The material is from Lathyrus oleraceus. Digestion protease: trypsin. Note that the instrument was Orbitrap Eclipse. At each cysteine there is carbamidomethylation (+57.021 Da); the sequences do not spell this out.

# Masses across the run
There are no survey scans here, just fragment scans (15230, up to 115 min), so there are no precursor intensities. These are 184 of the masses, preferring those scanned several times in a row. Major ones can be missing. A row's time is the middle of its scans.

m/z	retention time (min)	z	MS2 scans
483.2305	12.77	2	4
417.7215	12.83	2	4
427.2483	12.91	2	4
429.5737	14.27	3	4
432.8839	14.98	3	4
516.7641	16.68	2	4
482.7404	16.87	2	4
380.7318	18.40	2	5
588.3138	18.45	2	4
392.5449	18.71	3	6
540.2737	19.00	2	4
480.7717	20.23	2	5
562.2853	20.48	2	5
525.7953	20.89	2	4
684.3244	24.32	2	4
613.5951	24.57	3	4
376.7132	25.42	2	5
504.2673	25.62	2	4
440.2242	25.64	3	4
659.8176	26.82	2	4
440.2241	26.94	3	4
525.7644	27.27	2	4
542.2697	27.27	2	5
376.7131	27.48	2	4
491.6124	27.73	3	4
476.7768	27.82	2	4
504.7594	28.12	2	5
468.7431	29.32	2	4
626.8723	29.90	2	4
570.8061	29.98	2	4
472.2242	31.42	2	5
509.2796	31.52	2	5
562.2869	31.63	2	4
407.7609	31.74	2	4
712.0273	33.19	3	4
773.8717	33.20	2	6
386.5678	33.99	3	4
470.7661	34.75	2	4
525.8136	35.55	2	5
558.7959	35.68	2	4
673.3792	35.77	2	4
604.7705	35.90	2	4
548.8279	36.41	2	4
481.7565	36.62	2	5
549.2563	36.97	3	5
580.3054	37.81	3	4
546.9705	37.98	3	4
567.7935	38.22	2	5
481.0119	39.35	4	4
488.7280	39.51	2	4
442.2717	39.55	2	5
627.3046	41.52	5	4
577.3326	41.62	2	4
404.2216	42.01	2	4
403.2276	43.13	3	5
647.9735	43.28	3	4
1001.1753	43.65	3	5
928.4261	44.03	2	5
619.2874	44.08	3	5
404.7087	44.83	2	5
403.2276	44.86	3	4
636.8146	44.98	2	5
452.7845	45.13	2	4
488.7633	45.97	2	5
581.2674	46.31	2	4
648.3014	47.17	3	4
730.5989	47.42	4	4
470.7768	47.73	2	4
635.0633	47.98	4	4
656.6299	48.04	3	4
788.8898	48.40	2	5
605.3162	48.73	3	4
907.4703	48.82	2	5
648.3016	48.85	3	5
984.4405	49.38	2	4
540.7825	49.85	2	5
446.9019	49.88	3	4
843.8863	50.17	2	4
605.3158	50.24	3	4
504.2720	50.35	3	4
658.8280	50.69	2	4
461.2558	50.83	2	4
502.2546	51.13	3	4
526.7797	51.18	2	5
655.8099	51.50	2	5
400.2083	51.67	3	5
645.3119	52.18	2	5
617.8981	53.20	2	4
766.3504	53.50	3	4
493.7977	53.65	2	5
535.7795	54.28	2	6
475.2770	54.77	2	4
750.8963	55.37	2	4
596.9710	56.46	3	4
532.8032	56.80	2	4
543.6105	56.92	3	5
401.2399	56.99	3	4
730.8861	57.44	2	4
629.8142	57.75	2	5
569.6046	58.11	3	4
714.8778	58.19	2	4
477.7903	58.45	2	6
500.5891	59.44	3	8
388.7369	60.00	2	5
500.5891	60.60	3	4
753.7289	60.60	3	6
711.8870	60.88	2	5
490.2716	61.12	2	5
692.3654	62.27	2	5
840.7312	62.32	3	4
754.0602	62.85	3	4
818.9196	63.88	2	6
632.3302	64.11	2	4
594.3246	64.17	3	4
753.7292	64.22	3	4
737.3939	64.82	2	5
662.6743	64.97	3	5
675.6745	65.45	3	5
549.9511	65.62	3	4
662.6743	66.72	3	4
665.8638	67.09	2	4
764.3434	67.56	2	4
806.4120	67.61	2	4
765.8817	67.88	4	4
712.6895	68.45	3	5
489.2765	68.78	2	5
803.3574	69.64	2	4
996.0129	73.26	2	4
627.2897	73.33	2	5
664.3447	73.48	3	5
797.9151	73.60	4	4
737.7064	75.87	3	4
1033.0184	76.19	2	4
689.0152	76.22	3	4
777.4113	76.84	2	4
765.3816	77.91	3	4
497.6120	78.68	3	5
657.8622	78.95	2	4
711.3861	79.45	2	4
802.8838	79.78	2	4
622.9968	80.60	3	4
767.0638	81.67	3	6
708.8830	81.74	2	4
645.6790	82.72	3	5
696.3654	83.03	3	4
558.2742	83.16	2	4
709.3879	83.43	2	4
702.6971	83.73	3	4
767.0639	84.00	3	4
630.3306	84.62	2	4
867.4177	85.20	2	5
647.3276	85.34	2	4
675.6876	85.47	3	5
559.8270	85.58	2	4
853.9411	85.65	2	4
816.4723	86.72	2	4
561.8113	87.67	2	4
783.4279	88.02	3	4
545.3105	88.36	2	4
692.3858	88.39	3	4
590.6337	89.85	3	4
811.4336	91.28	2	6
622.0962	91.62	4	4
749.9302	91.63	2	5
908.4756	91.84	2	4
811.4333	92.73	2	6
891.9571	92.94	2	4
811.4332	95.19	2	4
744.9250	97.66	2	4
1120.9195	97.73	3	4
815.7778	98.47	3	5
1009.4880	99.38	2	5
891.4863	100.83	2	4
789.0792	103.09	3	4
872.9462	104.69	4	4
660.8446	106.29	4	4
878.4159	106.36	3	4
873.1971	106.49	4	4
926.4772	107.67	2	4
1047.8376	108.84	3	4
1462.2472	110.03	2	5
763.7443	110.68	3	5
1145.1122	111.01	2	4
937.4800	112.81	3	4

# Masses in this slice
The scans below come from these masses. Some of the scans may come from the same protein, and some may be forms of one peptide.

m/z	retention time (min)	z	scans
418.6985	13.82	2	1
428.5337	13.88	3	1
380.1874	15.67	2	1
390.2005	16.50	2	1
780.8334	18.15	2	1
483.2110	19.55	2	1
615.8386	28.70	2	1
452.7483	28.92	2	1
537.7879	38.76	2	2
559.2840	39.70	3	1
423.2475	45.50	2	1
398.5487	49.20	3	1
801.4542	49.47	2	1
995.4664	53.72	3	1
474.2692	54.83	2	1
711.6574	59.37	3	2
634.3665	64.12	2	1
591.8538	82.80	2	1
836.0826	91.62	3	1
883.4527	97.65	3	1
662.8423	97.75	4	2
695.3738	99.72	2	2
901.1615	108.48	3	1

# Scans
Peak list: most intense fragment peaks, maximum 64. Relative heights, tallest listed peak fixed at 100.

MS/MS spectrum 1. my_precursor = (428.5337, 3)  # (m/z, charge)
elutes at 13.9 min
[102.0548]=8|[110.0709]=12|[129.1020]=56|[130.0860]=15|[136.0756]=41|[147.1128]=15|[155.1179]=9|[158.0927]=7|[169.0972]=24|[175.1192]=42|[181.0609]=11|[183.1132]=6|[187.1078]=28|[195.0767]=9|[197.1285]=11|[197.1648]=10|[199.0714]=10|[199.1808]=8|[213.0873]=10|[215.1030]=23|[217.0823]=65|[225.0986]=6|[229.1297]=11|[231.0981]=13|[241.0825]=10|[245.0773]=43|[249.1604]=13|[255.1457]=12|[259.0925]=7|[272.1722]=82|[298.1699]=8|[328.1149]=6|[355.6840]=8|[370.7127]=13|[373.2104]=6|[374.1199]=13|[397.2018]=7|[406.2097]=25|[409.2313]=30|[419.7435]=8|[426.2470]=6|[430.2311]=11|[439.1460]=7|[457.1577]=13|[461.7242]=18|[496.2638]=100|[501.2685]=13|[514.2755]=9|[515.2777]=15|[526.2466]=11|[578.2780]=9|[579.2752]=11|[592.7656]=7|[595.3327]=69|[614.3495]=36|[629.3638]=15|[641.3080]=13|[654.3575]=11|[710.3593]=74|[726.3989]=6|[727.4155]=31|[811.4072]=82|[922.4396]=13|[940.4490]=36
Matches:
* VDEETDVSHPR 99%
Protein: Peptidoglycan binding-like domain-containing protein (KIW84_063795, A0A9D4WB05)
Fragment assignments: immonium E 102.0548, immonium H 110.0709, y1-NH3 158.0927, y1 175.1192, a2 187.1078, internal TD-H2O 199.0714, internal ET-H2O 213.0873, b2 215.1030, internal TD 217.0823, internal SH 225.0986, internal ET 231.0981, internal EE-H2O 241.0825, internal DE 245.0773, y2-NH3 255.1457, internal EE 259.0925, y2 272.1722, y5++ 298.1699, y6++ 355.6840, internal DEE 374.1199, y7-H2O++ 397.2018, y7++ 406.2097, y3 409.2313, y8-H2O++ 461.7242, y4 496.2638, y9-H2O++ 526.2466, y10++ 592.7656, y5 595.3327, y6 710.3593, y7 811.4072, y8-H2O 922.4396, y8 940.4490

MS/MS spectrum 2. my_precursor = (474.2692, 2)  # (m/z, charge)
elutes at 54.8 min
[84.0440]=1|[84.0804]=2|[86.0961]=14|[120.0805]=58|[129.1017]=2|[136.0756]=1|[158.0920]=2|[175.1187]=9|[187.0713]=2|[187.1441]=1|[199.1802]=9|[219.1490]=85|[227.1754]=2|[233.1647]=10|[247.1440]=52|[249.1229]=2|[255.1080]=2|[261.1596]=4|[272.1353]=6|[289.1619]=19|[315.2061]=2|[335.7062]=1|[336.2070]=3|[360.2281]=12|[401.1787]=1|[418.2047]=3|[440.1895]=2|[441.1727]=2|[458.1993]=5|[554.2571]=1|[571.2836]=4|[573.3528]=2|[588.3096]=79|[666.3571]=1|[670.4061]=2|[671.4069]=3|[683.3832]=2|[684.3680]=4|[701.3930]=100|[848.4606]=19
Matches:
* VFLLGENR 99%
Protein: Peptidoglycan binding-like domain-containing protein (KIW84_063795, A0A9D4WB05)
Fragment assignments: immonium E-H2O 84.0440, immonium L/I 86.0961, immonium F 120.0805, y1-NH3 158.0920, y1 175.1187, internal GE 187.0713, internal LL-CO 199.1802, a2 219.1490, internal LL 227.1754, internal FL-CO 233.1647, b2 247.1440, internal FL 261.1596, y2-NH3 272.1353, y2 289.1619, b3 360.2281, y3-NH3 401.1787, y3 418.2047, y4-NH3 458.1993, y5-NH3 571.2836, y5 588.3096, y6-H2O 683.3832, y6-NH3 684.3680, y6 701.3930, y7 848.4606

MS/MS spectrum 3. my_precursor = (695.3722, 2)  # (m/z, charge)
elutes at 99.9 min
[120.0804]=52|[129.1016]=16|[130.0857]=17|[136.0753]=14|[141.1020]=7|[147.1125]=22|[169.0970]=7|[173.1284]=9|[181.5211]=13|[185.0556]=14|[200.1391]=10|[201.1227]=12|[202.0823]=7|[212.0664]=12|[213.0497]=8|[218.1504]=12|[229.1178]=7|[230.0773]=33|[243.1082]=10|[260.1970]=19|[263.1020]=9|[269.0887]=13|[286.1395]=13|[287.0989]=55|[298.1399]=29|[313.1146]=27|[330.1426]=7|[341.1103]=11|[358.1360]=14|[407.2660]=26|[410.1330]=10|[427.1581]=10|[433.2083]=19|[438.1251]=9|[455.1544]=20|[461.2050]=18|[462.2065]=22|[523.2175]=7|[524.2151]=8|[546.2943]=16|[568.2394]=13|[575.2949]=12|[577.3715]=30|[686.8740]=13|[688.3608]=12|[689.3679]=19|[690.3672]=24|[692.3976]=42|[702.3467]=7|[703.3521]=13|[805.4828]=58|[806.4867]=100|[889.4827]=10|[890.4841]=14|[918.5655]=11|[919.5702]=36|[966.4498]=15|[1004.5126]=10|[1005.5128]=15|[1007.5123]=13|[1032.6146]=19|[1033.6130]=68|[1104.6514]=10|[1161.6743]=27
Matches: no peptide assigned

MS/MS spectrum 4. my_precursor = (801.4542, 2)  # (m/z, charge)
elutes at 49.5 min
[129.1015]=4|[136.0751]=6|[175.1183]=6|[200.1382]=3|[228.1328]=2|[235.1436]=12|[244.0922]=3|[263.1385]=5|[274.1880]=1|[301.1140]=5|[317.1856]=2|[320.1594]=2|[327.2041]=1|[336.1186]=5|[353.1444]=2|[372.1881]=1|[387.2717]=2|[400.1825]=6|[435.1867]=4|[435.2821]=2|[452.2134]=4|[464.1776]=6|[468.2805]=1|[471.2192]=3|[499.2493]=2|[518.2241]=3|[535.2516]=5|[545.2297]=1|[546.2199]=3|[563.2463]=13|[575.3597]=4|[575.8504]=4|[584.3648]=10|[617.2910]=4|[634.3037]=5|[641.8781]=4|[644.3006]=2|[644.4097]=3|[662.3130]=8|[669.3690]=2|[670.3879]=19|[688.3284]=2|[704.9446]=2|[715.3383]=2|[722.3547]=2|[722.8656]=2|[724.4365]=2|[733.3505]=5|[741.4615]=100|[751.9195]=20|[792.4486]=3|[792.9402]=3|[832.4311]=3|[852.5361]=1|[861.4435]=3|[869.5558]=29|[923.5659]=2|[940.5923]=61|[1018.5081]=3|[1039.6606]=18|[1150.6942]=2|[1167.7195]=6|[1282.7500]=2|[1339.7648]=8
Matches:
* VYGDQVAKPGSIIVR 99%
Protein: Large ribosomal subunit protein bL27c (KIW84_056036, A0A9D5AM20)
Fragment assignments: immonium Y 136.0751, y1 175.1183, internal AK 200.1382, internal QV 228.1328, a2 235.1436, internal DQ 244.0922, b2 263.1385, y2 274.1880, internal GDQ 301.1140, b3 320.1594, internal YGD 336.1186, y3 387.2717, internal GDQV 400.1825, b4 435.1867, y8++ 435.2821, internal YGDQ 464.1776, internal PGSII 468.2805, a5 535.2516, b5-H2O 545.2297, b5-NH3 546.2199, b5 563.2463, y11-H2O++ 575.3597, y11-NH3++ 575.8504, y11++ 584.3648, y12++ 641.8781, b6-H2O 644.3006, y6 644.4097, b6 662.3130, y13++ 670.3879, b7-H2O 715.3383, y7-NH3 724.4365, b7 733.3505, y7 741.4615, y14++ 751.9195, prec-H2O++ 792.4486, prec-NH3++ 792.9402, y8-NH3 852.5361, b8 861.4435, y8 869.5558, y9-NH3 923.5659, y9 940.5923, y10 1039.6606, y11-NH3 1150.6942, y11 1167.7195, y12 1282.7500, y13 1339.7648

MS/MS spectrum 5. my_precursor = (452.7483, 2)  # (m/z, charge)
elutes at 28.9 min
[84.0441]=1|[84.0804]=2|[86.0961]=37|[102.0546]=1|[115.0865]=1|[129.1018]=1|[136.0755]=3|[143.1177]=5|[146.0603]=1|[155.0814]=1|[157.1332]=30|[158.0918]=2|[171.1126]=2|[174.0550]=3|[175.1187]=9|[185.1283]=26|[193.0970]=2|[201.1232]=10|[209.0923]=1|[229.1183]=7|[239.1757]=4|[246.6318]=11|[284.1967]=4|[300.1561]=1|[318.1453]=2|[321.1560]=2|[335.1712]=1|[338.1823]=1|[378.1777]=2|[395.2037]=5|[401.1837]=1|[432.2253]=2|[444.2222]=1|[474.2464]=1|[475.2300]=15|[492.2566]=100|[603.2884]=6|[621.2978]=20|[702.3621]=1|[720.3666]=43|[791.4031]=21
Matches:
* LAVEPGYR 99%
Protein: Uncharacterized protein (KIW84_034204, A0A9D4Y2V5)
Fragment assignments: immonium E-H2O 84.0441, immonium L/I 86.0961, immonium E 102.0546, immonium Y 136.0755, internal AV-CO 143.1177, internal PG 155.0814, a2 157.1332, y1-NH3 158.0918, internal AV 171.1126, y1 175.1187, b2 185.1283, internal VE-CO 201.1232, internal VE 229.1183, y4++ 246.6318, b3 284.1967, internal AVE 300.1561, internal PGY 318.1453, y2-NH3 321.1560, y2 338.1823, y3-NH3 378.1777, y3 395.2037, y4-H2O 474.2464, y4-NH3 475.2300, y4 492.2566, y5-H2O 603.2884, y5 621.2978, y6-H2O 702.3621, y6 720.3666, y7 791.4031

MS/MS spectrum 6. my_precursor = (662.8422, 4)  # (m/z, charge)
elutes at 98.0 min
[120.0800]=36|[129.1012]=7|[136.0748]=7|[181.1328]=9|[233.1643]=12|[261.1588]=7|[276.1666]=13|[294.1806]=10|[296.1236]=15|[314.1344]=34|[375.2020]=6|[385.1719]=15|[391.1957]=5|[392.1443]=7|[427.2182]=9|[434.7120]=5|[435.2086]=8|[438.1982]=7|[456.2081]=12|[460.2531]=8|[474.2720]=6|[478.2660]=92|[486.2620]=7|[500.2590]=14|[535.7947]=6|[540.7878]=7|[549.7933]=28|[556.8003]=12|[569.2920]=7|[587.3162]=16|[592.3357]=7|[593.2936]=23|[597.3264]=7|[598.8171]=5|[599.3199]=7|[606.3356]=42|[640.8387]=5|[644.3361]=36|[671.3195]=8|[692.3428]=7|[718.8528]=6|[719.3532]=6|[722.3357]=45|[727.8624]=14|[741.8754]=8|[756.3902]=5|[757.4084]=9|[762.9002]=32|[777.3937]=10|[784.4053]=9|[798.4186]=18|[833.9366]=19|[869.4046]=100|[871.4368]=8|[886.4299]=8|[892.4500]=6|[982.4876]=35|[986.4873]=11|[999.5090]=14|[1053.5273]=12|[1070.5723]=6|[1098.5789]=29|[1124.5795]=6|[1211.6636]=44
Matches:
* EKRDEDLLVLPTDAALFEDPSFK 98%
Protein: L-ascorbate peroxidase (KIW84_052616, A0A9D4WQH1)
Fragment assignments: immonium F 120.0800, y1-H2O 129.1012, internal LF-CO 233.1643, internal LF 261.1588, y2 294.1806, internal PTD-H2O 296.1236, internal PTD 314.1344, internal PTDA 385.1719, internal FED 392.1443, internal LPTD 427.2182, b7-H2O++ 434.7120, y7++ 435.2086, internal PTDAA 456.2081, y4-H2O 460.2531, y4 478.2660, b8++ 500.2590, b9-H2O++ 540.7878, b9++ 549.7933, internal PTDAAL 569.2920, y5 593.2936, b10-H2O++ 597.3264, b10++ 606.3356, y13++ 719.3532, y6 722.3357, b13++ 762.9002, b14++ 798.4186, b15++ 833.9366, y7 869.4046, b7 886.4299, y8 982.4876, b8 999.5090, y9 1053.5273, b9 1098.5789, b10 1211.6636

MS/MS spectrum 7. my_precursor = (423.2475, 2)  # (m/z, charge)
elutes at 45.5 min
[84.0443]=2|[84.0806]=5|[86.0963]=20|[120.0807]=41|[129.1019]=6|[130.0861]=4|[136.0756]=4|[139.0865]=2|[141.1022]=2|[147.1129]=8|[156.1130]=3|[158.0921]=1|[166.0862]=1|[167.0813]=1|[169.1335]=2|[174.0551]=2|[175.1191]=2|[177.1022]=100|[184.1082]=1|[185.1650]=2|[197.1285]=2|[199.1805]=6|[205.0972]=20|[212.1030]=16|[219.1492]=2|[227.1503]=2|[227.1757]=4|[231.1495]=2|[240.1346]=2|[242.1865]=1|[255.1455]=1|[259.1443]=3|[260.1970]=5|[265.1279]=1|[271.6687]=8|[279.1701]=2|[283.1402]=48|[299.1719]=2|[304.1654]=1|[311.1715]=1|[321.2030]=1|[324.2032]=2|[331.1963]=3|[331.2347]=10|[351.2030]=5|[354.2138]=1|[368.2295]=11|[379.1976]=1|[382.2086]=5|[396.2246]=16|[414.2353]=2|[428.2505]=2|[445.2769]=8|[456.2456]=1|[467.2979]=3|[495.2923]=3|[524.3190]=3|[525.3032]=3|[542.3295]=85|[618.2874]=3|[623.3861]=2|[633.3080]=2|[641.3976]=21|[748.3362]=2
Matches:
* GFVPNALK 99%
Protein: Uncharacterized protein (KIW84_034204, A0A9D4Y2V5)
Fragment assignments: immonium K-NH3 84.0806, immonium L/I 86.0963, immonium F 120.0807, y1-H2O 129.1019, y1-NH3 130.0861, y1 147.1129, internal VP-CO 169.1335, a2 177.1022, internal PN-CO 184.1082, internal VP 197.1285, b2 205.0972, internal PN 212.1030, y2-H2O 242.1865, y2 260.1970, y5++ 271.6687, internal PNA 283.1402, internal NAL 299.1719, b3 304.1654, internal VPN 311.1715, y6++ 321.2030, y3 331.2347, internal VPNA 382.2086, internal PNAL 396.2246, y4-NH3 428.2505, y4 445.2769, y5-NH3 525.3032, y5 542.3295, y6 641.3976

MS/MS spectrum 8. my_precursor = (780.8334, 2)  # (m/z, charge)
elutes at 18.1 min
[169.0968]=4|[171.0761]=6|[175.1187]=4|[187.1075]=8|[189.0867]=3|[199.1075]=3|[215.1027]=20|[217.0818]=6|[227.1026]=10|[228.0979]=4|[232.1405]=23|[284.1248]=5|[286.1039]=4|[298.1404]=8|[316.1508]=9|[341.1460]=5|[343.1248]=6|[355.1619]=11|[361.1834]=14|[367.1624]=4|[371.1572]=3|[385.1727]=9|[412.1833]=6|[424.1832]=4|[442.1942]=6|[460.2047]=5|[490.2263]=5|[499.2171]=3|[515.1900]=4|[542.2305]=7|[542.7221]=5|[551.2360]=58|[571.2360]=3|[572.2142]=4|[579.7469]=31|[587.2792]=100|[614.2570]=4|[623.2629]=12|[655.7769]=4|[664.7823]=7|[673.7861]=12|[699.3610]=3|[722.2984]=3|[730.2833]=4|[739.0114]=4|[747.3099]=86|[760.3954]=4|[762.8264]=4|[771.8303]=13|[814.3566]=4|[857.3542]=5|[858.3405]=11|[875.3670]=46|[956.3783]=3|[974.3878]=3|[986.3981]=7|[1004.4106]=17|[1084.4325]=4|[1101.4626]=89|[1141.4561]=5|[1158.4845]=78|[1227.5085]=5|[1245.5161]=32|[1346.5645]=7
Matches:
* VDTSGPEQCPEEGR 99%
Protein: L-ascorbate peroxidase (KIW84_052616, A0A9D4WQH1)
Fragment assignments: internal TS-H2O 171.0761, y1 175.1187, a2 187.1075, internal TS 189.0867, internal PE-CO 199.1075, b2 215.1027, internal DT 217.0818, internal PE 227.1026, y2 232.1405, internal GPE 284.1248, b3-H2O 298.1404, b3 316.1508, internal PEQ 355.1619, y3 361.1834, internal SGPE 371.1572, b4-H2O 385.1727, internal GPEQ 412.1833, b5-H2O 442.1942, b5 460.2047, y4 490.2263, internal PEQC 515.1900, y9-H2O++ 542.2305, y9-NH3++ 542.7221, y9++ 551.2360, y10-NH3++ 571.2360, y10++ 579.7469, y5 587.2792, y11-H2O++ 614.2570, y11++ 623.2629, y12-H2O++ 664.7823, y12++ 673.7861, y13-H2O++ 722.2984, y6-NH3 730.2833, y6 747.3099, prec-H2O++ 771.8303, b8 814.3566, y7-H2O 857.3542, y7-NH3 858.3405, y7 875.3670, b9-H2O 956.3783, b9 974.3878, y8-H2O 986.3981, y8 1004.4106, y9-NH3 1084.4325, y9 1101.4626, y10-NH3 1141.4561, y10 1158.4845, y11-H2O 1227.5085, y11 1245.5161, y12 1346.5645

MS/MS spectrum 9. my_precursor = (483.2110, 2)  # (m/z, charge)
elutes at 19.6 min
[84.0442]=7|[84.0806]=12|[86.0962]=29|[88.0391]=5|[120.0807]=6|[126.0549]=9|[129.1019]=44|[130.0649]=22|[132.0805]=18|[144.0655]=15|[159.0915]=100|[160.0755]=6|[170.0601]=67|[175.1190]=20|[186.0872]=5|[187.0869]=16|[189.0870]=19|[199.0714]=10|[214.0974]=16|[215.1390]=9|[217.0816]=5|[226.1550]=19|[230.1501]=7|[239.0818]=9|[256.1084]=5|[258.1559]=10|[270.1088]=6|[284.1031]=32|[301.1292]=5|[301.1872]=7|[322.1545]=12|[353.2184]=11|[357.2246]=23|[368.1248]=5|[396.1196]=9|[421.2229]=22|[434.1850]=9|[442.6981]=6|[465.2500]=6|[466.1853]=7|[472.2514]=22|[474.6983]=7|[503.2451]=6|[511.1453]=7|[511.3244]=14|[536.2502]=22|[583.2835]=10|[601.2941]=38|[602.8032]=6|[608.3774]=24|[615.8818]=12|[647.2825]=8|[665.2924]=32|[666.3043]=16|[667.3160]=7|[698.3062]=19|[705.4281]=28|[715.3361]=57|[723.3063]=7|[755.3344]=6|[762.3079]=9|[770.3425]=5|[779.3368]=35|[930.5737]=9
Matches:
* WNEDVM[Oxidation]R 99%
Protein: GYF domain-containing protein (KIW84_076767, A0A9D4VXE0)
Fragment assignments: immonium E-H2O 84.0442, immonium D 88.0391, immonium W 159.0915, y1 175.1190, y2-CH4SO 258.1559, b2-NH3 284.1031, b2 301.1292, y2 322.1545, y3-CH4SO 357.2246, y3 421.2229, y4-CH4SO 472.2514, prec-NH3++ 474.6983, y4 536.2502, y5-CH4SO 601.2941, y5-H2O 647.2825, y5 665.2924, y6-CH4SO 715.3361, y6-NH3 762.3079, y6 779.3368

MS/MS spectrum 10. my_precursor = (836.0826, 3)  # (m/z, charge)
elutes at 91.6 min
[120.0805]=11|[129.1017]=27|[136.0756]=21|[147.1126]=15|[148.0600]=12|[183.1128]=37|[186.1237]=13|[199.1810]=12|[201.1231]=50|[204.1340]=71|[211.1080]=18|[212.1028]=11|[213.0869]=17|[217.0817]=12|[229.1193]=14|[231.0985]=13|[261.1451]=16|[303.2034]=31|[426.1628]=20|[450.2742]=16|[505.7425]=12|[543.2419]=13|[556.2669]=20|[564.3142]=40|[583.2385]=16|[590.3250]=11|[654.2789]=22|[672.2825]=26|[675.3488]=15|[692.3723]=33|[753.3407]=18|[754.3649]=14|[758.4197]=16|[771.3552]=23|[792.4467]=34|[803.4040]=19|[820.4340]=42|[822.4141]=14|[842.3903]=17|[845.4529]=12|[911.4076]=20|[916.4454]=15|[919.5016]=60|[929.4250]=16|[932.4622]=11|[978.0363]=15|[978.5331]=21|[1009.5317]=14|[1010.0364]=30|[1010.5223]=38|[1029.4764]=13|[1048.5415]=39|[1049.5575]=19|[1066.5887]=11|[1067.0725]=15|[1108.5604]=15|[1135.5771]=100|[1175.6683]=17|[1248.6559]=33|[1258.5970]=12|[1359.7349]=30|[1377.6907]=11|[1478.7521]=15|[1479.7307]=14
Matches:
* EVEN[Deamidated]GAAVASVTEISEVQQNFVGK 95%
Protein: Peptidoglycan binding-like domain-containing protein (KIW84_063795, A0A9D4WB05)
Fragment assignments: immonium F 120.0805, y1-H2O 129.1017, y1 147.1126, y2-H2O 186.1237, a2 201.1231, y2 204.1340, b2-H2O 211.1080, internal TE-H2O 213.0869, internal SE 217.0817, b2 229.1193, internal TE 231.0985, y3 303.2034, y4 450.2742, y5 564.3142, b6-H2O 583.2385, b7-H2O 654.2789, b7 672.2825, y6-NH3 675.3488, y6 692.3723, b8-H2O 753.3407, b8 771.3552, y7-NH3 803.4040, y7 820.4340, b9 842.3903, b10-H2O 911.4076, y8 919.5016, b10 929.4250, y9 1048.5415, y10 1135.5771, y11 1248.6559, b13 1258.5970, y12 1377.6907, y13 1478.7521

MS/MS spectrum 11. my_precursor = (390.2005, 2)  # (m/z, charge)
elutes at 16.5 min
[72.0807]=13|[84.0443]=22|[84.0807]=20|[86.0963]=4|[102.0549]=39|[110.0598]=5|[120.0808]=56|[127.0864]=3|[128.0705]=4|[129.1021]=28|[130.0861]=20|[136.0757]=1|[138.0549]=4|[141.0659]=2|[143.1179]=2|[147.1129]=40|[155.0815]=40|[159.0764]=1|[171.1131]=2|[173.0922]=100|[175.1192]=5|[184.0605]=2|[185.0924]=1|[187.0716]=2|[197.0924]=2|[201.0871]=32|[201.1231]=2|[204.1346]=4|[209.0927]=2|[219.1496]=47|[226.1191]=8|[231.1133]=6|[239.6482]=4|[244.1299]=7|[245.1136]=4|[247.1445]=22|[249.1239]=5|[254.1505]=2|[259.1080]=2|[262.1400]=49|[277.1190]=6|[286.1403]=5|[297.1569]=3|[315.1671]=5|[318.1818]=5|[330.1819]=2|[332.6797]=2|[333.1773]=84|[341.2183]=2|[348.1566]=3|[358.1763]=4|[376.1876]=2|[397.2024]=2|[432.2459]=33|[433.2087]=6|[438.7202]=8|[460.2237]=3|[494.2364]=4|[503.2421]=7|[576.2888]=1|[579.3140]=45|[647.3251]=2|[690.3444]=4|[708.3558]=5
Matches:
* AEFVADK 99%
Protein: GYF domain-containing protein (KIW84_076767, A0A9D4VXE0)
Fragment assignments: immonium V 72.0807, immonium E-H2O 84.0443, immonium K-NH3 84.0807, immonium E 102.0549, immonium F 120.0808, y1-H2O 129.1021, y1-NH3 130.0861, internal VA-CO 143.1179, y1 147.1129, internal AD-CO 159.0764, internal VA 171.1131, a2 173.0922, internal AD 187.0716, b2 201.0871, internal FV-CO 219.1496, y2-H2O 244.1299, y2-NH3 245.1136, internal FV 247.1445, internal EF-CO 249.1239, internal EF-H2O 259.1080, y2 262.1400, internal EF 277.1190, internal VAD 286.1403, y3-H2O 315.1671, internal FVA 318.1818, y3 333.1773, b3 348.1566, internal EFV-H2O 358.1763, internal EFV 376.1876, y4 432.2459, internal FVAD 433.2087, y5 579.3140, y6-H2O 690.3444, y6 708.3558

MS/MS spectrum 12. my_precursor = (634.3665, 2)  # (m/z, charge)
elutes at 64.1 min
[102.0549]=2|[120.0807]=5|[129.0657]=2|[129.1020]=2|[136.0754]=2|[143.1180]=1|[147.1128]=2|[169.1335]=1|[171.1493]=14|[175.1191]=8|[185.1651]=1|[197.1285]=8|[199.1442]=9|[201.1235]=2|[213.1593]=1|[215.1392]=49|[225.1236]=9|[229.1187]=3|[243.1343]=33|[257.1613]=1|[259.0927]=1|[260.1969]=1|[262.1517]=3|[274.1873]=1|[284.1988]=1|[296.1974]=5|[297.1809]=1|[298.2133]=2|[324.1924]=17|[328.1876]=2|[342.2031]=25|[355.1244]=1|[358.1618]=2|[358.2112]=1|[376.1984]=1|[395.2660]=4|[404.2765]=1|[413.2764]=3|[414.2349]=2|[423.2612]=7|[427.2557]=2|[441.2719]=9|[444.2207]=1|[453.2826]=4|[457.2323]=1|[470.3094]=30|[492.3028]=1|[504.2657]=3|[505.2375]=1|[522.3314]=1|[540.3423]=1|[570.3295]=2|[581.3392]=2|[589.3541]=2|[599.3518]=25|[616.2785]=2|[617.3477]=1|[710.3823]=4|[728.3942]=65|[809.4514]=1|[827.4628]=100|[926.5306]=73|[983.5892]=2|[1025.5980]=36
Matches:
* EIVVVEEPVVR 99%
Protein: Peptidoglycan binding-like domain-containing protein (KIW84_063795, A0A9D4WB05)
Fragment assignments: a1 102.0549, internal PV-CO 169.1335, internal VV-CO 171.1493, y1 175.1191, internal IV-CO 185.1651, internal PV 197.1285, internal VV 199.1442, internal VE-CO 201.1235, internal IV 213.1593, a2 215.1392, b2-H2O 225.1236, internal VE 229.1187, b2 243.1343, y2-NH3 257.1613, internal EE 259.0927, y2 274.1873, internal PVV 296.1974, internal VVV 298.2133, b3-H2O 324.1924, internal VVE 328.1876, b3 342.2031, internal VEE 358.1618, a4 413.2764, y7++ 414.2349, b4-H2O 423.2612, internal VVVE 427.2557, b4 441.2719, y4-NH3 453.2826, internal VVEE 457.2323, y4 470.3094, b5-H2O 522.3314, b5 540.3423, y5-H2O 581.3392, y5 599.3518, y6-H2O 710.3823, y6 728.3942, y7-H2O 809.4514, y7 827.4628, y8 926.5306, y9 1025.5980

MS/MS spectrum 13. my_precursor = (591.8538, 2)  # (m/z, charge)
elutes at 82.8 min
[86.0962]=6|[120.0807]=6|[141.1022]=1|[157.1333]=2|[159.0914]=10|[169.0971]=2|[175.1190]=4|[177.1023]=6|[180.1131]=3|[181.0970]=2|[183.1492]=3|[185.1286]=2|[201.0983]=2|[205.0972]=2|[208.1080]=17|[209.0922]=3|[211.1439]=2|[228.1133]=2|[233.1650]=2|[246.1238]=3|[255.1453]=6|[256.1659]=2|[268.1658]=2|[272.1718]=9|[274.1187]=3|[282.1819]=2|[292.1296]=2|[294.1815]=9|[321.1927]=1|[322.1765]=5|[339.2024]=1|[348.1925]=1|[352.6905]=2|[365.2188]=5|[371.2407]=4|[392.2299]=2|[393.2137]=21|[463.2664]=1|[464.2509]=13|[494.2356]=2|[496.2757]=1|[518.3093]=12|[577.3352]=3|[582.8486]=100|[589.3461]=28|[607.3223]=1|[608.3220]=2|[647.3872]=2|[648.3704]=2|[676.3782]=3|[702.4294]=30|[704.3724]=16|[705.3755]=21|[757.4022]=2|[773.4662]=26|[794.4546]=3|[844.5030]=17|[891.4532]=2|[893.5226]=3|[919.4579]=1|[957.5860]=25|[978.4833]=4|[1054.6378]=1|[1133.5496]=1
Matches:
* QPLAALAFVPR 99%
Protein: Uncharacterized protein (KIW84_034204, A0A9D4Y2V5)
Fragment assignments: immonium L/I 86.0962, immonium F 120.0807, internal LA-CO 157.1333, y1 175.1190, internal PL-CO 183.1492, internal LA 185.1286, b2-H2O 208.1080, b2-NH3 209.0922, internal PL 211.1439, y2-NH3 255.1453, internal LAA 256.1659, y2 272.1718, internal PLA 282.1819, b3-H2O 321.1927, b3-NH3 322.1765, b3 339.2024, y3 371.2407, b4-H2O 392.2299, b4-NH3 393.2137, b5-H2O 463.2664, b5-NH3 464.2509, y4 518.3093, b6-NH3 577.3352, prec-H2O++ 582.8486, y5 589.3461, b7-H2O 647.3872, b7-NH3 648.3704, y6 702.4294, y7 773.4662, b8-H2O 794.4546, y8 844.5030, b9-H2O 893.5226, y9 957.5860, y10 1054.6378

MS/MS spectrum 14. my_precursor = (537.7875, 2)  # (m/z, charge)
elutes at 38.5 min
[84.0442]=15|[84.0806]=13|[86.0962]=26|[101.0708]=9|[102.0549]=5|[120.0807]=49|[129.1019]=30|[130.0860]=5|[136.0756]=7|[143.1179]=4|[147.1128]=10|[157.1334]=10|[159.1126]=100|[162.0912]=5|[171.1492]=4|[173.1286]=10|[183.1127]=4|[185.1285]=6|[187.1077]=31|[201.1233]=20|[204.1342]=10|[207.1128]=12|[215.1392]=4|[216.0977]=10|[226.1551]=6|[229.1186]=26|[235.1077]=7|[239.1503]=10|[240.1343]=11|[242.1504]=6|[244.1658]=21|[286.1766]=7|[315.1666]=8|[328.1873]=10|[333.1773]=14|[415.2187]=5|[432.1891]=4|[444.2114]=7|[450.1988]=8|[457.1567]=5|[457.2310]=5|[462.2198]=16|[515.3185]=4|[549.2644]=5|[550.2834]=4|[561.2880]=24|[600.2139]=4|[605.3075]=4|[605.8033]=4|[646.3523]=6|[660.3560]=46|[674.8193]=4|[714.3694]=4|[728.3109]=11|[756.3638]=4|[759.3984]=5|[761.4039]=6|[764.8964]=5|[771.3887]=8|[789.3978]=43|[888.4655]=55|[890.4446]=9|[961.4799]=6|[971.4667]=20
Matches:
* SVVEVVEEGK 99%
Protein: Cardiolipin synthase N-terminal domain-containing protein (KIW84_053073, A0A9D4WS54)
Fragment assignments: immonium E-H2O 84.0442, immonium K-NH3 84.0806, immonium E 102.0549, y1-H2O 129.1019, y1-NH3 130.0860, y1 147.1128, a2 159.1126, b2 187.1077, internal VE-CO 201.1233, y2 204.1342, internal VE 229.1186, b3 286.1766, y3-H2O 315.1666, internal VVE 328.1873, y3 333.1773, b4 415.2187, y4-H2O 444.2114, internal EVVE 457.2310, y4 462.2198, y5 561.2880, y6 660.3560, y7-H2O 771.3887, y7 789.3978, y8 888.4655

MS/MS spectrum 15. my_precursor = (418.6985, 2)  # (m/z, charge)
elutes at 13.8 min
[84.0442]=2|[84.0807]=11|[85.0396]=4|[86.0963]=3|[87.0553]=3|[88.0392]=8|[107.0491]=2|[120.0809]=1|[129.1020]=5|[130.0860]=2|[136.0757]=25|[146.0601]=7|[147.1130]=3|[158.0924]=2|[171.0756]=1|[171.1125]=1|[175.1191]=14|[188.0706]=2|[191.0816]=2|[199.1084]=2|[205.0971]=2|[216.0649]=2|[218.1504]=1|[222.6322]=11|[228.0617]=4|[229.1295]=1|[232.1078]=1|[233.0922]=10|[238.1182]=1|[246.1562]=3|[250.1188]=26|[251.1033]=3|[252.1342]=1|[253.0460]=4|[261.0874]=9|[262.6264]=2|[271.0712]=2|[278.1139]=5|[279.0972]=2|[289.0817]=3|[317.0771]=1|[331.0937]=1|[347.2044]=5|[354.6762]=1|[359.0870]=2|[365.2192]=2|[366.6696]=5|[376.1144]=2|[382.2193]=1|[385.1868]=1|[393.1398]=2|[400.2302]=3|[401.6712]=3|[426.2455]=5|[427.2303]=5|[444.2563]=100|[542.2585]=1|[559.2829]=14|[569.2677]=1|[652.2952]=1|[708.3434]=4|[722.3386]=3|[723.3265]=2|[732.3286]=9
Matches:
* NYDPTAR 99%
Protein: Ribulose bisphosphate carboxylase/oxygenase activase, chloroplastic (KIW84_021309, A0A9D4Y8Q1)
Fragment assignments: a1 87.0553, immonium D 88.0392, immonium Y 136.0757, y1-NH3 158.0924, internal PT-CO 171.1125, y1 175.1191, internal PT 199.1084, y4++ 222.6322, y2-NH3 229.1295, y2 246.1562, a2 250.1188, internal YD-CO 251.1033, b2-NH3 261.0874, b2 278.1139, internal YD 279.0972, y3 347.2044, b3-NH3 376.1144, b3 393.1398, y4-H2O 426.2455, y4-NH3 427.2303, y4 444.2563, y5-NH3 542.2585, y5 559.2829

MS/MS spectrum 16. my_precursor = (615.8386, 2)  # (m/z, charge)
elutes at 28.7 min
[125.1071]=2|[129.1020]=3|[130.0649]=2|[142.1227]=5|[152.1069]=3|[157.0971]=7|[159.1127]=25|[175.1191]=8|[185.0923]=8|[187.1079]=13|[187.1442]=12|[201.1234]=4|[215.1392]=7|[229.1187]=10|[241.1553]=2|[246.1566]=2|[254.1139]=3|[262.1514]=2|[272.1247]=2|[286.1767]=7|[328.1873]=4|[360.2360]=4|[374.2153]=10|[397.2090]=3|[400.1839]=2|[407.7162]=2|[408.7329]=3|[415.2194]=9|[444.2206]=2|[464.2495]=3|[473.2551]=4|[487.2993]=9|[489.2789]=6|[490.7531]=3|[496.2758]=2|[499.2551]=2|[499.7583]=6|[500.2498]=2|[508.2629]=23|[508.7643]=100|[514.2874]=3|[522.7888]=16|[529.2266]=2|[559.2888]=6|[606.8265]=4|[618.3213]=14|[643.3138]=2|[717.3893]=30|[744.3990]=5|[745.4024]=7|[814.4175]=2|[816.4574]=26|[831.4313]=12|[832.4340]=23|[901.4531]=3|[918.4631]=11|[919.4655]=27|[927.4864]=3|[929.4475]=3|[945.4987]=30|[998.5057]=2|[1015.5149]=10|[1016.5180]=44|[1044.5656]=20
Compared with scan 14, the neutral mass is about 156.10 Da heavier. The peaks in common include scan 14's b2, b3 and b4. Shifted by that mass: scan 14's y2 to 360.2360 (y3 here), y3 to 489.2789 (y4 here), y4 to 618.3213 (y5 here), y5 to 717.3893 (y6 here), y6 to 816.4574 (y7 here).
Matches:
* SVVEVVEEGKR 99%
Protein: Cardiolipin synthase N-terminal domain-containing protein (KIW84_053073, A0A9D4WS54)
Fragment assignments: a2 159.1127, y1 175.1191, b2 187.1079, b3 286.1767, internal VVE 328.1873, y3 360.2360, b4-H2O 397.2090, y7++ 408.7329, b4 415.2194, y8-H2O++ 464.2495, y8++ 473.2551, y4 489.2789, b5-H2O 496.2758, b5 514.2874, y9++ 522.7888, y5 618.3213, y6 717.3893, y7 816.4574, y8-H2O 927.4864, y8 945.4987, y9 1044.5656

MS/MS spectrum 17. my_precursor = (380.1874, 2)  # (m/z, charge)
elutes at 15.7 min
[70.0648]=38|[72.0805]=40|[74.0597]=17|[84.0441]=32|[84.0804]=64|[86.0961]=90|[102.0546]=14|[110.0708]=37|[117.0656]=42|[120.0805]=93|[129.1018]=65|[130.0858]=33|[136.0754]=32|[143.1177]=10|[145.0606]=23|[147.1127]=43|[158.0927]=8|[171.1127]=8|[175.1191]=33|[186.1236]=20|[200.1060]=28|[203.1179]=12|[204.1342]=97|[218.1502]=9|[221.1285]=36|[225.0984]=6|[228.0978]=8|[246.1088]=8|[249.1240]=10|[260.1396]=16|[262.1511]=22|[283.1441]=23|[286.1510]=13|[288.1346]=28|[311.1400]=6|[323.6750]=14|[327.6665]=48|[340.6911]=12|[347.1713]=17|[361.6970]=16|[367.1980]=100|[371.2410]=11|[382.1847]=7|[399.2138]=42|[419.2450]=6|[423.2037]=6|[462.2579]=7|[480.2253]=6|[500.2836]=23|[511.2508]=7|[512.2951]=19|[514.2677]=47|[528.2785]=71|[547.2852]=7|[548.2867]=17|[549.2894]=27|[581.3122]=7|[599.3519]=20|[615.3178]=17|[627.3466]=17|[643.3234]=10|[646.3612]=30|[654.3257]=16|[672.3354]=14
Matches:
* SGTFYGK 99%
Protein: Ribulose bisphosphate carboxylase/oxygenase activase, chloroplastic (KIW84_021309, A0A9D4Y8Q1)
Fragment assignments: immonium T 74.0597, immonium K-NH3 84.0804, a2 117.0656, immonium F 120.0805, y1-H2O 129.1018, y1-NH3 130.0858, immonium Y 136.0754, b2 145.0606, y1 147.1127, y2-H2O 186.1236, y2 204.1342, b3-H2O 228.0978, b3 246.1088, y4-NH3++ 249.1240, y6-H2O++ 327.6665, y3 367.1980, y4 514.2677, y5 615.3178, y6-H2O 654.3257, y6 672.3354

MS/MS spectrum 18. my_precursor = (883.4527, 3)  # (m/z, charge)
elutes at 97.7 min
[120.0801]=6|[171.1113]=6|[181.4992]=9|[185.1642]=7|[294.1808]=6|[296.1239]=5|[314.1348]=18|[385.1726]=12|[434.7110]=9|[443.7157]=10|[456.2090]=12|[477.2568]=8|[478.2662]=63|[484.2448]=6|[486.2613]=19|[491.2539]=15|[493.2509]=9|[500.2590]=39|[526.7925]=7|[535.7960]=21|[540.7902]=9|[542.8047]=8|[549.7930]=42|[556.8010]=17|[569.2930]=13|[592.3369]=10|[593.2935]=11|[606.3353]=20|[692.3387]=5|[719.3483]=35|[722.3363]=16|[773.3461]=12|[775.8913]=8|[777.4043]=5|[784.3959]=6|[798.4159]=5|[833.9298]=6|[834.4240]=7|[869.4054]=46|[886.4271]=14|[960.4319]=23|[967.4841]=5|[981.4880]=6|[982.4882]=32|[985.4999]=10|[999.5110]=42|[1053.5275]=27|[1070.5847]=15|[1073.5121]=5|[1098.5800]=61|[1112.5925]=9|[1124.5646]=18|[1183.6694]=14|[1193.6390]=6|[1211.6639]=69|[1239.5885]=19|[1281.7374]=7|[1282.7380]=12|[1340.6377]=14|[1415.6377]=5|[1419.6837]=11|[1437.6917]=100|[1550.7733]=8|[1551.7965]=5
Same neutral mass as scan 6, in a different charge state and at about the same time. Recurring here: scan 6's y2, y4, y5, y6, y7, y8, y9 and y13++.
Matches:
* EKRDEDLLVLPTDAALFEDPSFK 99%
Protein: L-ascorbate peroxidase (KIW84_052616, A0A9D4WQH1)
Fragment assignments: immonium F 120.0801, y2 294.1808, internal PTD-H2O 296.1239, internal PTD 314.1348, internal PTDA 385.1726, b7-H2O++ 434.7110, b7++ 443.7157, internal PTDAA 456.2090, y4 478.2662, b8-H2O++ 491.2539, b8++ 500.2590, b9-H2O++ 540.7902, b9++ 549.7930, internal PTDAAL 569.2930, y5 593.2935, b10++ 606.3353, y13++ 719.3483, y6 722.3363, b6 773.3461, y14++ 775.8913, b14++ 798.4159, b15++ 833.9298, b15++ isotope 834.4240, y7 869.4054, b7 886.4271, y8 982.4882, b8 999.5110, y9 1053.5275, a9 1070.5847, b9 1098.5800, y10 1124.5646, a10 1183.6694, b10 1211.6639, y11 1239.5885, y12 1340.6377, y13-H2O 1419.6837, y13 1437.6917, y14 1550.7733

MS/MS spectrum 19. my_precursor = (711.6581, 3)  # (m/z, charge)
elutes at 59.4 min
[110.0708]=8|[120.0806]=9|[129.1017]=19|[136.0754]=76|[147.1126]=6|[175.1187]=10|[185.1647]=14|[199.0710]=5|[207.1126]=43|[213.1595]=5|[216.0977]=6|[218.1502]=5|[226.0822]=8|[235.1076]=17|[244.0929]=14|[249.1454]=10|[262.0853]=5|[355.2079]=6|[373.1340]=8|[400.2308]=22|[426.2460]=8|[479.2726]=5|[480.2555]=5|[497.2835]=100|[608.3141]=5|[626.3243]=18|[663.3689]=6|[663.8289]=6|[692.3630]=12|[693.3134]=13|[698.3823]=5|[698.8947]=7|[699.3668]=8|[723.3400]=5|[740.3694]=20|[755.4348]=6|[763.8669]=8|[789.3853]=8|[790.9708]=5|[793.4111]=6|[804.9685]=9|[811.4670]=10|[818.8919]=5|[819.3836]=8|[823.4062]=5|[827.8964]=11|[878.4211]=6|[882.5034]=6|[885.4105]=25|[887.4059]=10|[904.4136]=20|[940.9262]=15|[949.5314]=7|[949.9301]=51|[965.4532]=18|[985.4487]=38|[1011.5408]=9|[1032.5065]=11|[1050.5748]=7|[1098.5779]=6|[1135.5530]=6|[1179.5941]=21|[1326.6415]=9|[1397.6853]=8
Matches:
* YAEDQEAFFKDYAEAHAK 95%
Protein: L-ascorbate peroxidase (KIW84_052616, A0A9D4WQH1)
Fragment assignments: immonium H 110.0708, immonium F 120.0806, y1-H2O 129.1017, immonium Y 136.0754, y1 147.1126, a2 207.1126, internal DQ-CO 216.0977, y2 218.1502, b2 235.1076, internal DQ 244.0929, y3 355.2079, internal EDQ 373.1340, y4 426.2460, y6-H2O 608.3141, y6 626.3243, y11++ 663.8289, y13++ 763.8669, y7 789.3853, y14-H2O++ 818.8919, y14-NH3++ 819.3836, y14++ 827.8964, y15++ 885.4105, y8 904.4136, y16-H2O++ 940.9262, y16++ 949.9301, y17++ 985.4487, y9 1032.5065, y11 1326.6415, y12 1397.6853

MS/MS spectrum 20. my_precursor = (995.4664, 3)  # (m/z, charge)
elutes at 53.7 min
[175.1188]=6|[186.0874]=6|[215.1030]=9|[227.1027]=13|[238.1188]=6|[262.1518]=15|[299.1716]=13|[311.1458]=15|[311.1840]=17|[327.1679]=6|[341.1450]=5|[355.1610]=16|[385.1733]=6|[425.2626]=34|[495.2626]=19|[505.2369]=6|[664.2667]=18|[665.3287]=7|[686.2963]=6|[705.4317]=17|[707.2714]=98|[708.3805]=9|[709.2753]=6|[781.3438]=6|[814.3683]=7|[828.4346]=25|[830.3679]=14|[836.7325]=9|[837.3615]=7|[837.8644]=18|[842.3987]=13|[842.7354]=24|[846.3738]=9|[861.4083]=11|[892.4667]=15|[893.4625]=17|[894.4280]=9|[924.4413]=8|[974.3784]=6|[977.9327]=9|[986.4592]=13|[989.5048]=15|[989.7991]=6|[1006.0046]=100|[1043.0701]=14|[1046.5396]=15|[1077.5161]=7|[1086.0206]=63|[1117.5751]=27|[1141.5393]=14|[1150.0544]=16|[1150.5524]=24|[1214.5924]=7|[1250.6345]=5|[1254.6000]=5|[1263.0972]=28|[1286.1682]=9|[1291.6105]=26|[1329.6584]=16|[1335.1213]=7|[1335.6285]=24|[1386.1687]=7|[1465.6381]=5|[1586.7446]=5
Relative to scan 8, this peptide measures about 1423.73 Da heavier. The peaks in common include that scan's b2 and y1. Shifted by that mass, divided by the ion's charge: scan 8's y9++ to 1263.0972 (y23++ here), y10++ to 1291.6105 (y24++ here), y11++ to 1335.1213 (y25++ here).
Matches:
* VDTSGPEQCPEEGRLPDAGPPSPADHLR 99%
Protein: L-ascorbate peroxidase (KIW84_052616, A0A9D4WQH1)
Fragment assignments: y1 175.1188, b2 215.1030, internal PE 227.1027, internal PDAG 341.1450, internal PEQ 355.1610, b4-H2O 385.1733, y3 425.2626, y9++ 495.2626, y13++ 665.3287, b7 686.2963, y6 708.3805, y16++ 828.4346, y8 892.4667, y8 isotope 893.4625, prec-NH3+++ 989.7991, y19++ 1006.0046, y10 1046.5396, y20-NH3++ 1077.5161, y20++ 1086.0206, y11 1117.5751, y21-NH3++ 1141.5393, y21++ 1150.0544, y21++ isotope 1150.5524, y23++ 1263.0972, y24++ 1291.6105, y13 1329.6584, y25++ 1335.1213

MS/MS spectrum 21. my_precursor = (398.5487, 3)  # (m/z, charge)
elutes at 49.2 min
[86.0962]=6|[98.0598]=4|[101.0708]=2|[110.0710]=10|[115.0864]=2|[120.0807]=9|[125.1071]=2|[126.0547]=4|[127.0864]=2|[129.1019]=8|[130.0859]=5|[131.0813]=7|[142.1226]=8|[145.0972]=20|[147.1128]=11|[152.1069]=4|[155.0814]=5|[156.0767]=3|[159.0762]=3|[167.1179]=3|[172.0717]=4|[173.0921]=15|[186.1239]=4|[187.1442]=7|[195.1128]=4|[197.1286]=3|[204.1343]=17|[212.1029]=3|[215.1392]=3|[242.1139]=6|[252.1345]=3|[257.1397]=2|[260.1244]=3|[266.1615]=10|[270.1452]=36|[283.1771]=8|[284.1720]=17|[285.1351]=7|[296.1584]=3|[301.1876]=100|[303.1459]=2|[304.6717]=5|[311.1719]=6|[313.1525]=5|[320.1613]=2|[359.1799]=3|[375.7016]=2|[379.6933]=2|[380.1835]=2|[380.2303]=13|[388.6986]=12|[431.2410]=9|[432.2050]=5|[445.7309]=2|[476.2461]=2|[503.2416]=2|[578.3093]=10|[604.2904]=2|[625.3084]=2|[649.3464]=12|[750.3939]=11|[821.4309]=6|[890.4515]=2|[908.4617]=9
Matches:
* LTASATAFFHK 99%
Protein: GYF domain-containing protein (KIW84_076767, A0A9D4VXE0)
Fragment assignments: immonium L/I 86.0962, immonium H 110.0710, immonium F 120.0807, y1-H2O 129.1019, y1-NH3 130.0859, y1 147.1128, a2 187.1442, b2-H2O 197.1286, b2 215.1392, internal TAS-H2O 242.1139, internal TAS 260.1244, y2-H2O 266.1615, y2 284.1720, internal TAF 320.1613, y6++ 375.7016, y3 431.2410, internal FFH 432.2050, y8-H2O++ 445.7309, internal AFFH 503.2416, y4 578.3093, y5 649.3464, y6 750.3939, y7 821.4309, y8-H2O 890.4515, y8 908.4617

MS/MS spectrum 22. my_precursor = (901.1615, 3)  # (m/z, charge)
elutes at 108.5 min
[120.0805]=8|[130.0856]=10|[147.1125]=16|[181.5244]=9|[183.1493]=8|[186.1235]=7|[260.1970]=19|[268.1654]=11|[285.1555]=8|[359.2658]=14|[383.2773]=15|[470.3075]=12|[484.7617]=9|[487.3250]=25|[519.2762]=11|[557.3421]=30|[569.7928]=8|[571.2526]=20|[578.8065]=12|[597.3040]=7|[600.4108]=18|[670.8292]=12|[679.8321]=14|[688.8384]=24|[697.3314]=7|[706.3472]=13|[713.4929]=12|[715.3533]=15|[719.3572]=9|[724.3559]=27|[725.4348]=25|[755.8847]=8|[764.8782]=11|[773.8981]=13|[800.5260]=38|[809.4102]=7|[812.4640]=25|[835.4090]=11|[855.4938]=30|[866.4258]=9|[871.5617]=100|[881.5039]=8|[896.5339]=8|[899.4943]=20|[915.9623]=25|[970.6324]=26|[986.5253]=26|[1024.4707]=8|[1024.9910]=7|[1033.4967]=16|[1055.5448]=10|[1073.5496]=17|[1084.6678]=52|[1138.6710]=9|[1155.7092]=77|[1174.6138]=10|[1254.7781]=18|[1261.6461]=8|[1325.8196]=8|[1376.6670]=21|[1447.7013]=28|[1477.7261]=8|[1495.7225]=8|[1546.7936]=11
Matches:
* RILSSPASSSSTSDAVANVASLLQVLK 99%
Protein: Peptidoglycan binding-like domain-containing protein (KIW84_063795, A0A9D4WB05)
Fragment assignments: y1-NH3 130.0856, y1 147.1125, y2 260.1970, internal VAN 285.1555, y3 359.2658, b3 383.2773, b4 470.3075, b10-H2O++ 484.7617, y4 487.3250, b5 557.3421, b12-H2O++ 578.8065, y5 600.4108, b14-H2O++ 679.8321, b14++ 688.8384, y6 713.4929, b15-H2O++ 715.3533, b15++ 724.3559, b7 725.4348, b16-H2O++ 764.8782, b16++ 773.8981, y7 800.5260, b17++ 809.4102, b8 812.4640, b18++ 866.4258, y8 871.5617, b9 899.4943, b19++ 915.9623, y9 970.6324, b10 986.5253, b11-H2O 1055.5448, b11 1073.5496, y10 1084.6678, y11 1155.7092, b12 1174.6138, y12 1254.7781, b13 1261.6461, y13 1325.8196, b14 1376.6670, b15 1447.7013

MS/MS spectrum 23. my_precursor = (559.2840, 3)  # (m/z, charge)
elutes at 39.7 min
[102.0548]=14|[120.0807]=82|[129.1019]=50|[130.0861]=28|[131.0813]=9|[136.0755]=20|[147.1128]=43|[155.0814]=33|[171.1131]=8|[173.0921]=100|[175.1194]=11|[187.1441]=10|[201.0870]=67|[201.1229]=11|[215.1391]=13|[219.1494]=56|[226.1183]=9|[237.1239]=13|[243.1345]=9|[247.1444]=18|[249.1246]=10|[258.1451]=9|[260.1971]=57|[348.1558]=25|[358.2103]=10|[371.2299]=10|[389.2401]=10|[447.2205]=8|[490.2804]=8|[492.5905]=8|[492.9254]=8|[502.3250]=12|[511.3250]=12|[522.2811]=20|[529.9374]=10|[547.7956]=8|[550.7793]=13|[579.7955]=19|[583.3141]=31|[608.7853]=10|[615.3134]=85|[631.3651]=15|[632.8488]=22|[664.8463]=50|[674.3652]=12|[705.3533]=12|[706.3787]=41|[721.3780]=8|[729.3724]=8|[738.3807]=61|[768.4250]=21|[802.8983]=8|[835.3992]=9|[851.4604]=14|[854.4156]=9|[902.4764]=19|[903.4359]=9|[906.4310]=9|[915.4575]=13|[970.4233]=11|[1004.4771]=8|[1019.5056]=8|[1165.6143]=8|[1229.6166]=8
Relative to scan 11, this peptide measures about 896.44 Da heavier. The peaks in common include that scan's b2, b3 and y1. Moved by the same mass: that scan's y3 to 1229.6166 (y10 here).
Matches:
* AEFVADKM[Oxidation]HEIELK 99%
Protein: GYF domain-containing protein (KIW84_076767, A0A9D4VXE0)
Fragment assignments: immonium E 102.0548, immonium F 120.0807, y1-H2O 129.1019, y1-NH3 130.0861, y1 147.1128, internal VA 171.1131, a2 173.0921, b2 201.0870, internal EI-CO 215.1391, internal FV-CO 219.1494, internal EI 243.1345, internal FV 247.1444, y2 260.1971, b3 348.1558, y3-H2O 371.2299, y3 389.2401, b4 447.2205, y8-CH4SO++ 490.2804, y12+++ 492.5905, y12+++ isotope 492.9254, y4 502.3250, y8++ 522.2811, y9-CH4SO++ 547.7956, y9++ 579.7955, y10-CH4SO++ 583.3141, y10++ 615.3134, y5 631.3651, y11-CH4SO++ 632.8488, y11++ 664.8463, y12-CH4SO++ 706.3787, y12-H2O++ 729.3724, y12++ 738.3807, y6 768.4250, y13++ 802.8983, y7-CH4SO 851.4604, y7 915.4575, y10-CH4SO 1165.6143, y10 1229.6166

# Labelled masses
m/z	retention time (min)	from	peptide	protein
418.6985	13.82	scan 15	NYDPTAR	Ribulose bisphosphate carboxylase/oxygenase activase, chloroplastic (A0A9D4Y8Q1)
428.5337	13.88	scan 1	VDEETDVSHPR	Peptidoglycan binding-like domain-containing protein (A0A9D4WB05)
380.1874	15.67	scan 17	SGTFYGK	Ribulose bisphosphate carboxylase/oxygenase activase, chloroplastic (A0A9D4Y8Q1)
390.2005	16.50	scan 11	AEFVADK	GYF domain-containing protein (A0A9D4VXE0)
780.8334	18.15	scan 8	VDTSGPEQCPEEGR	L-ascorbate peroxidase (A0A9D4WQH1)
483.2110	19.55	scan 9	WNEDVM[Oxidation]R	GYF domain-containing protein (A0A9D4VXE0)
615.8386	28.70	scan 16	SVVEVVEEGKR	Cardiolipin synthase N-terminal domain-containing protein (A0A9D4WS54)
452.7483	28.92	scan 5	LAVEPGYR	Uncharacterized protein (A0A9D4Y2V5)
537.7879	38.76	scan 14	SVVEVVEEGK	Cardiolipin synthase N-terminal domain-containing protein (A0A9D4WS54)
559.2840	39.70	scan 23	AEFVADKM[Oxidation]HEIELK	GYF domain-containing protein (A0A9D4VXE0)
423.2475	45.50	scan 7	GFVPNALK	Uncharacterized protein (A0A9D4Y2V5)
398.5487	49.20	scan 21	LTASATAFFHK	GYF domain-containing protein (A0A9D4VXE0)
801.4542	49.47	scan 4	VYGDQVAKPGSIIVR	Large ribosomal subunit protein bL27c (A0A9D5AM20)
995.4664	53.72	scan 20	VDTSGPEQCPEEGRLPDAGPPSPADHLR	L-ascorbate peroxidase (A0A9D4WQH1)
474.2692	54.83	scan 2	VFLLGENR	Peptidoglycan binding-like domain-containing protein (A0A9D4WB05)
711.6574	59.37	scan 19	YAEDQEAFFKDYAEAHAK	L-ascorbate peroxidase (A0A9D4WQH1)
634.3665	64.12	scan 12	EIVVVEEPVVR	Peptidoglycan binding-like domain-containing protein (A0A9D4WB05)
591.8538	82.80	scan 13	QPLAALAFVPR	Uncharacterized protein (A0A9D4Y2V5)
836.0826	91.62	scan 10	EVEN[Deamidated]GAAVASVTEISEVQQNFVGK	Peptidoglycan binding-like domain-containing protein (A0A9D4WB05)
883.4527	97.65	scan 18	EKRDEDLLVLPTDAALFEDPSFK	L-ascorbate peroxidase (A0A9D4WQH1)
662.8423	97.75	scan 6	EKRDEDLLVLPTDAALFEDPSFK	L-ascorbate peroxidase (A0A9D4WQH1)
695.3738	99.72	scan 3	unlabelled	-
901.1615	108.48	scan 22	RILSSPASSSSTSDAVANVASLLQVLK	Peptidoglycan binding-like domain-containing protein (A0A9D4WB05)

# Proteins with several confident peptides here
- Scans 1, 2, 10, 12 and 22: 5 peptides of Peptidoglycan binding-like domain-containing protein (KIW84_063795, A0A9D4WB05). These scans cover residues 100-126, 161-171 and 267-309 of its 390 residues.
- Scans 5, 7 and 13: 3 peptides of Uncharacterized protein (KIW84_034204, A0A9D4Y2V5). These scans cover residues 97-107, 236-243 and 355-362 of its 406 residues.
- Scans 6, 8, 18, 19 and 20: 4 peptides of L-ascorbate peroxidase (KIW84_052616, A0A9D4WQH1). These scans cover residues 215-242, 311-333 and 339-356 of its 442 residues.
- Scans 9, 11, 21 and 23: 4 peptides of GYF domain-containing protein (KIW84_076767, A0A9D4VXE0). These scans cover residues 168-181, 334-344 and 475-481 of its 544 residues.
- Scans 14 and 16: 2 peptides of Cardiolipin synthase N-terminal domain-containing protein (KIW84_053073, A0A9D4WS54). These scans cover residues 93-103 of its 338 residues.
- Scans 15 and 17: 2 peptides of Ribulose bisphosphate carboxylase/oxygenase activase, chloroplastic (KIW84_021309, A0A9D4Y8Q1). These scans cover residues 434-440 and 460-466 of its 477 residues.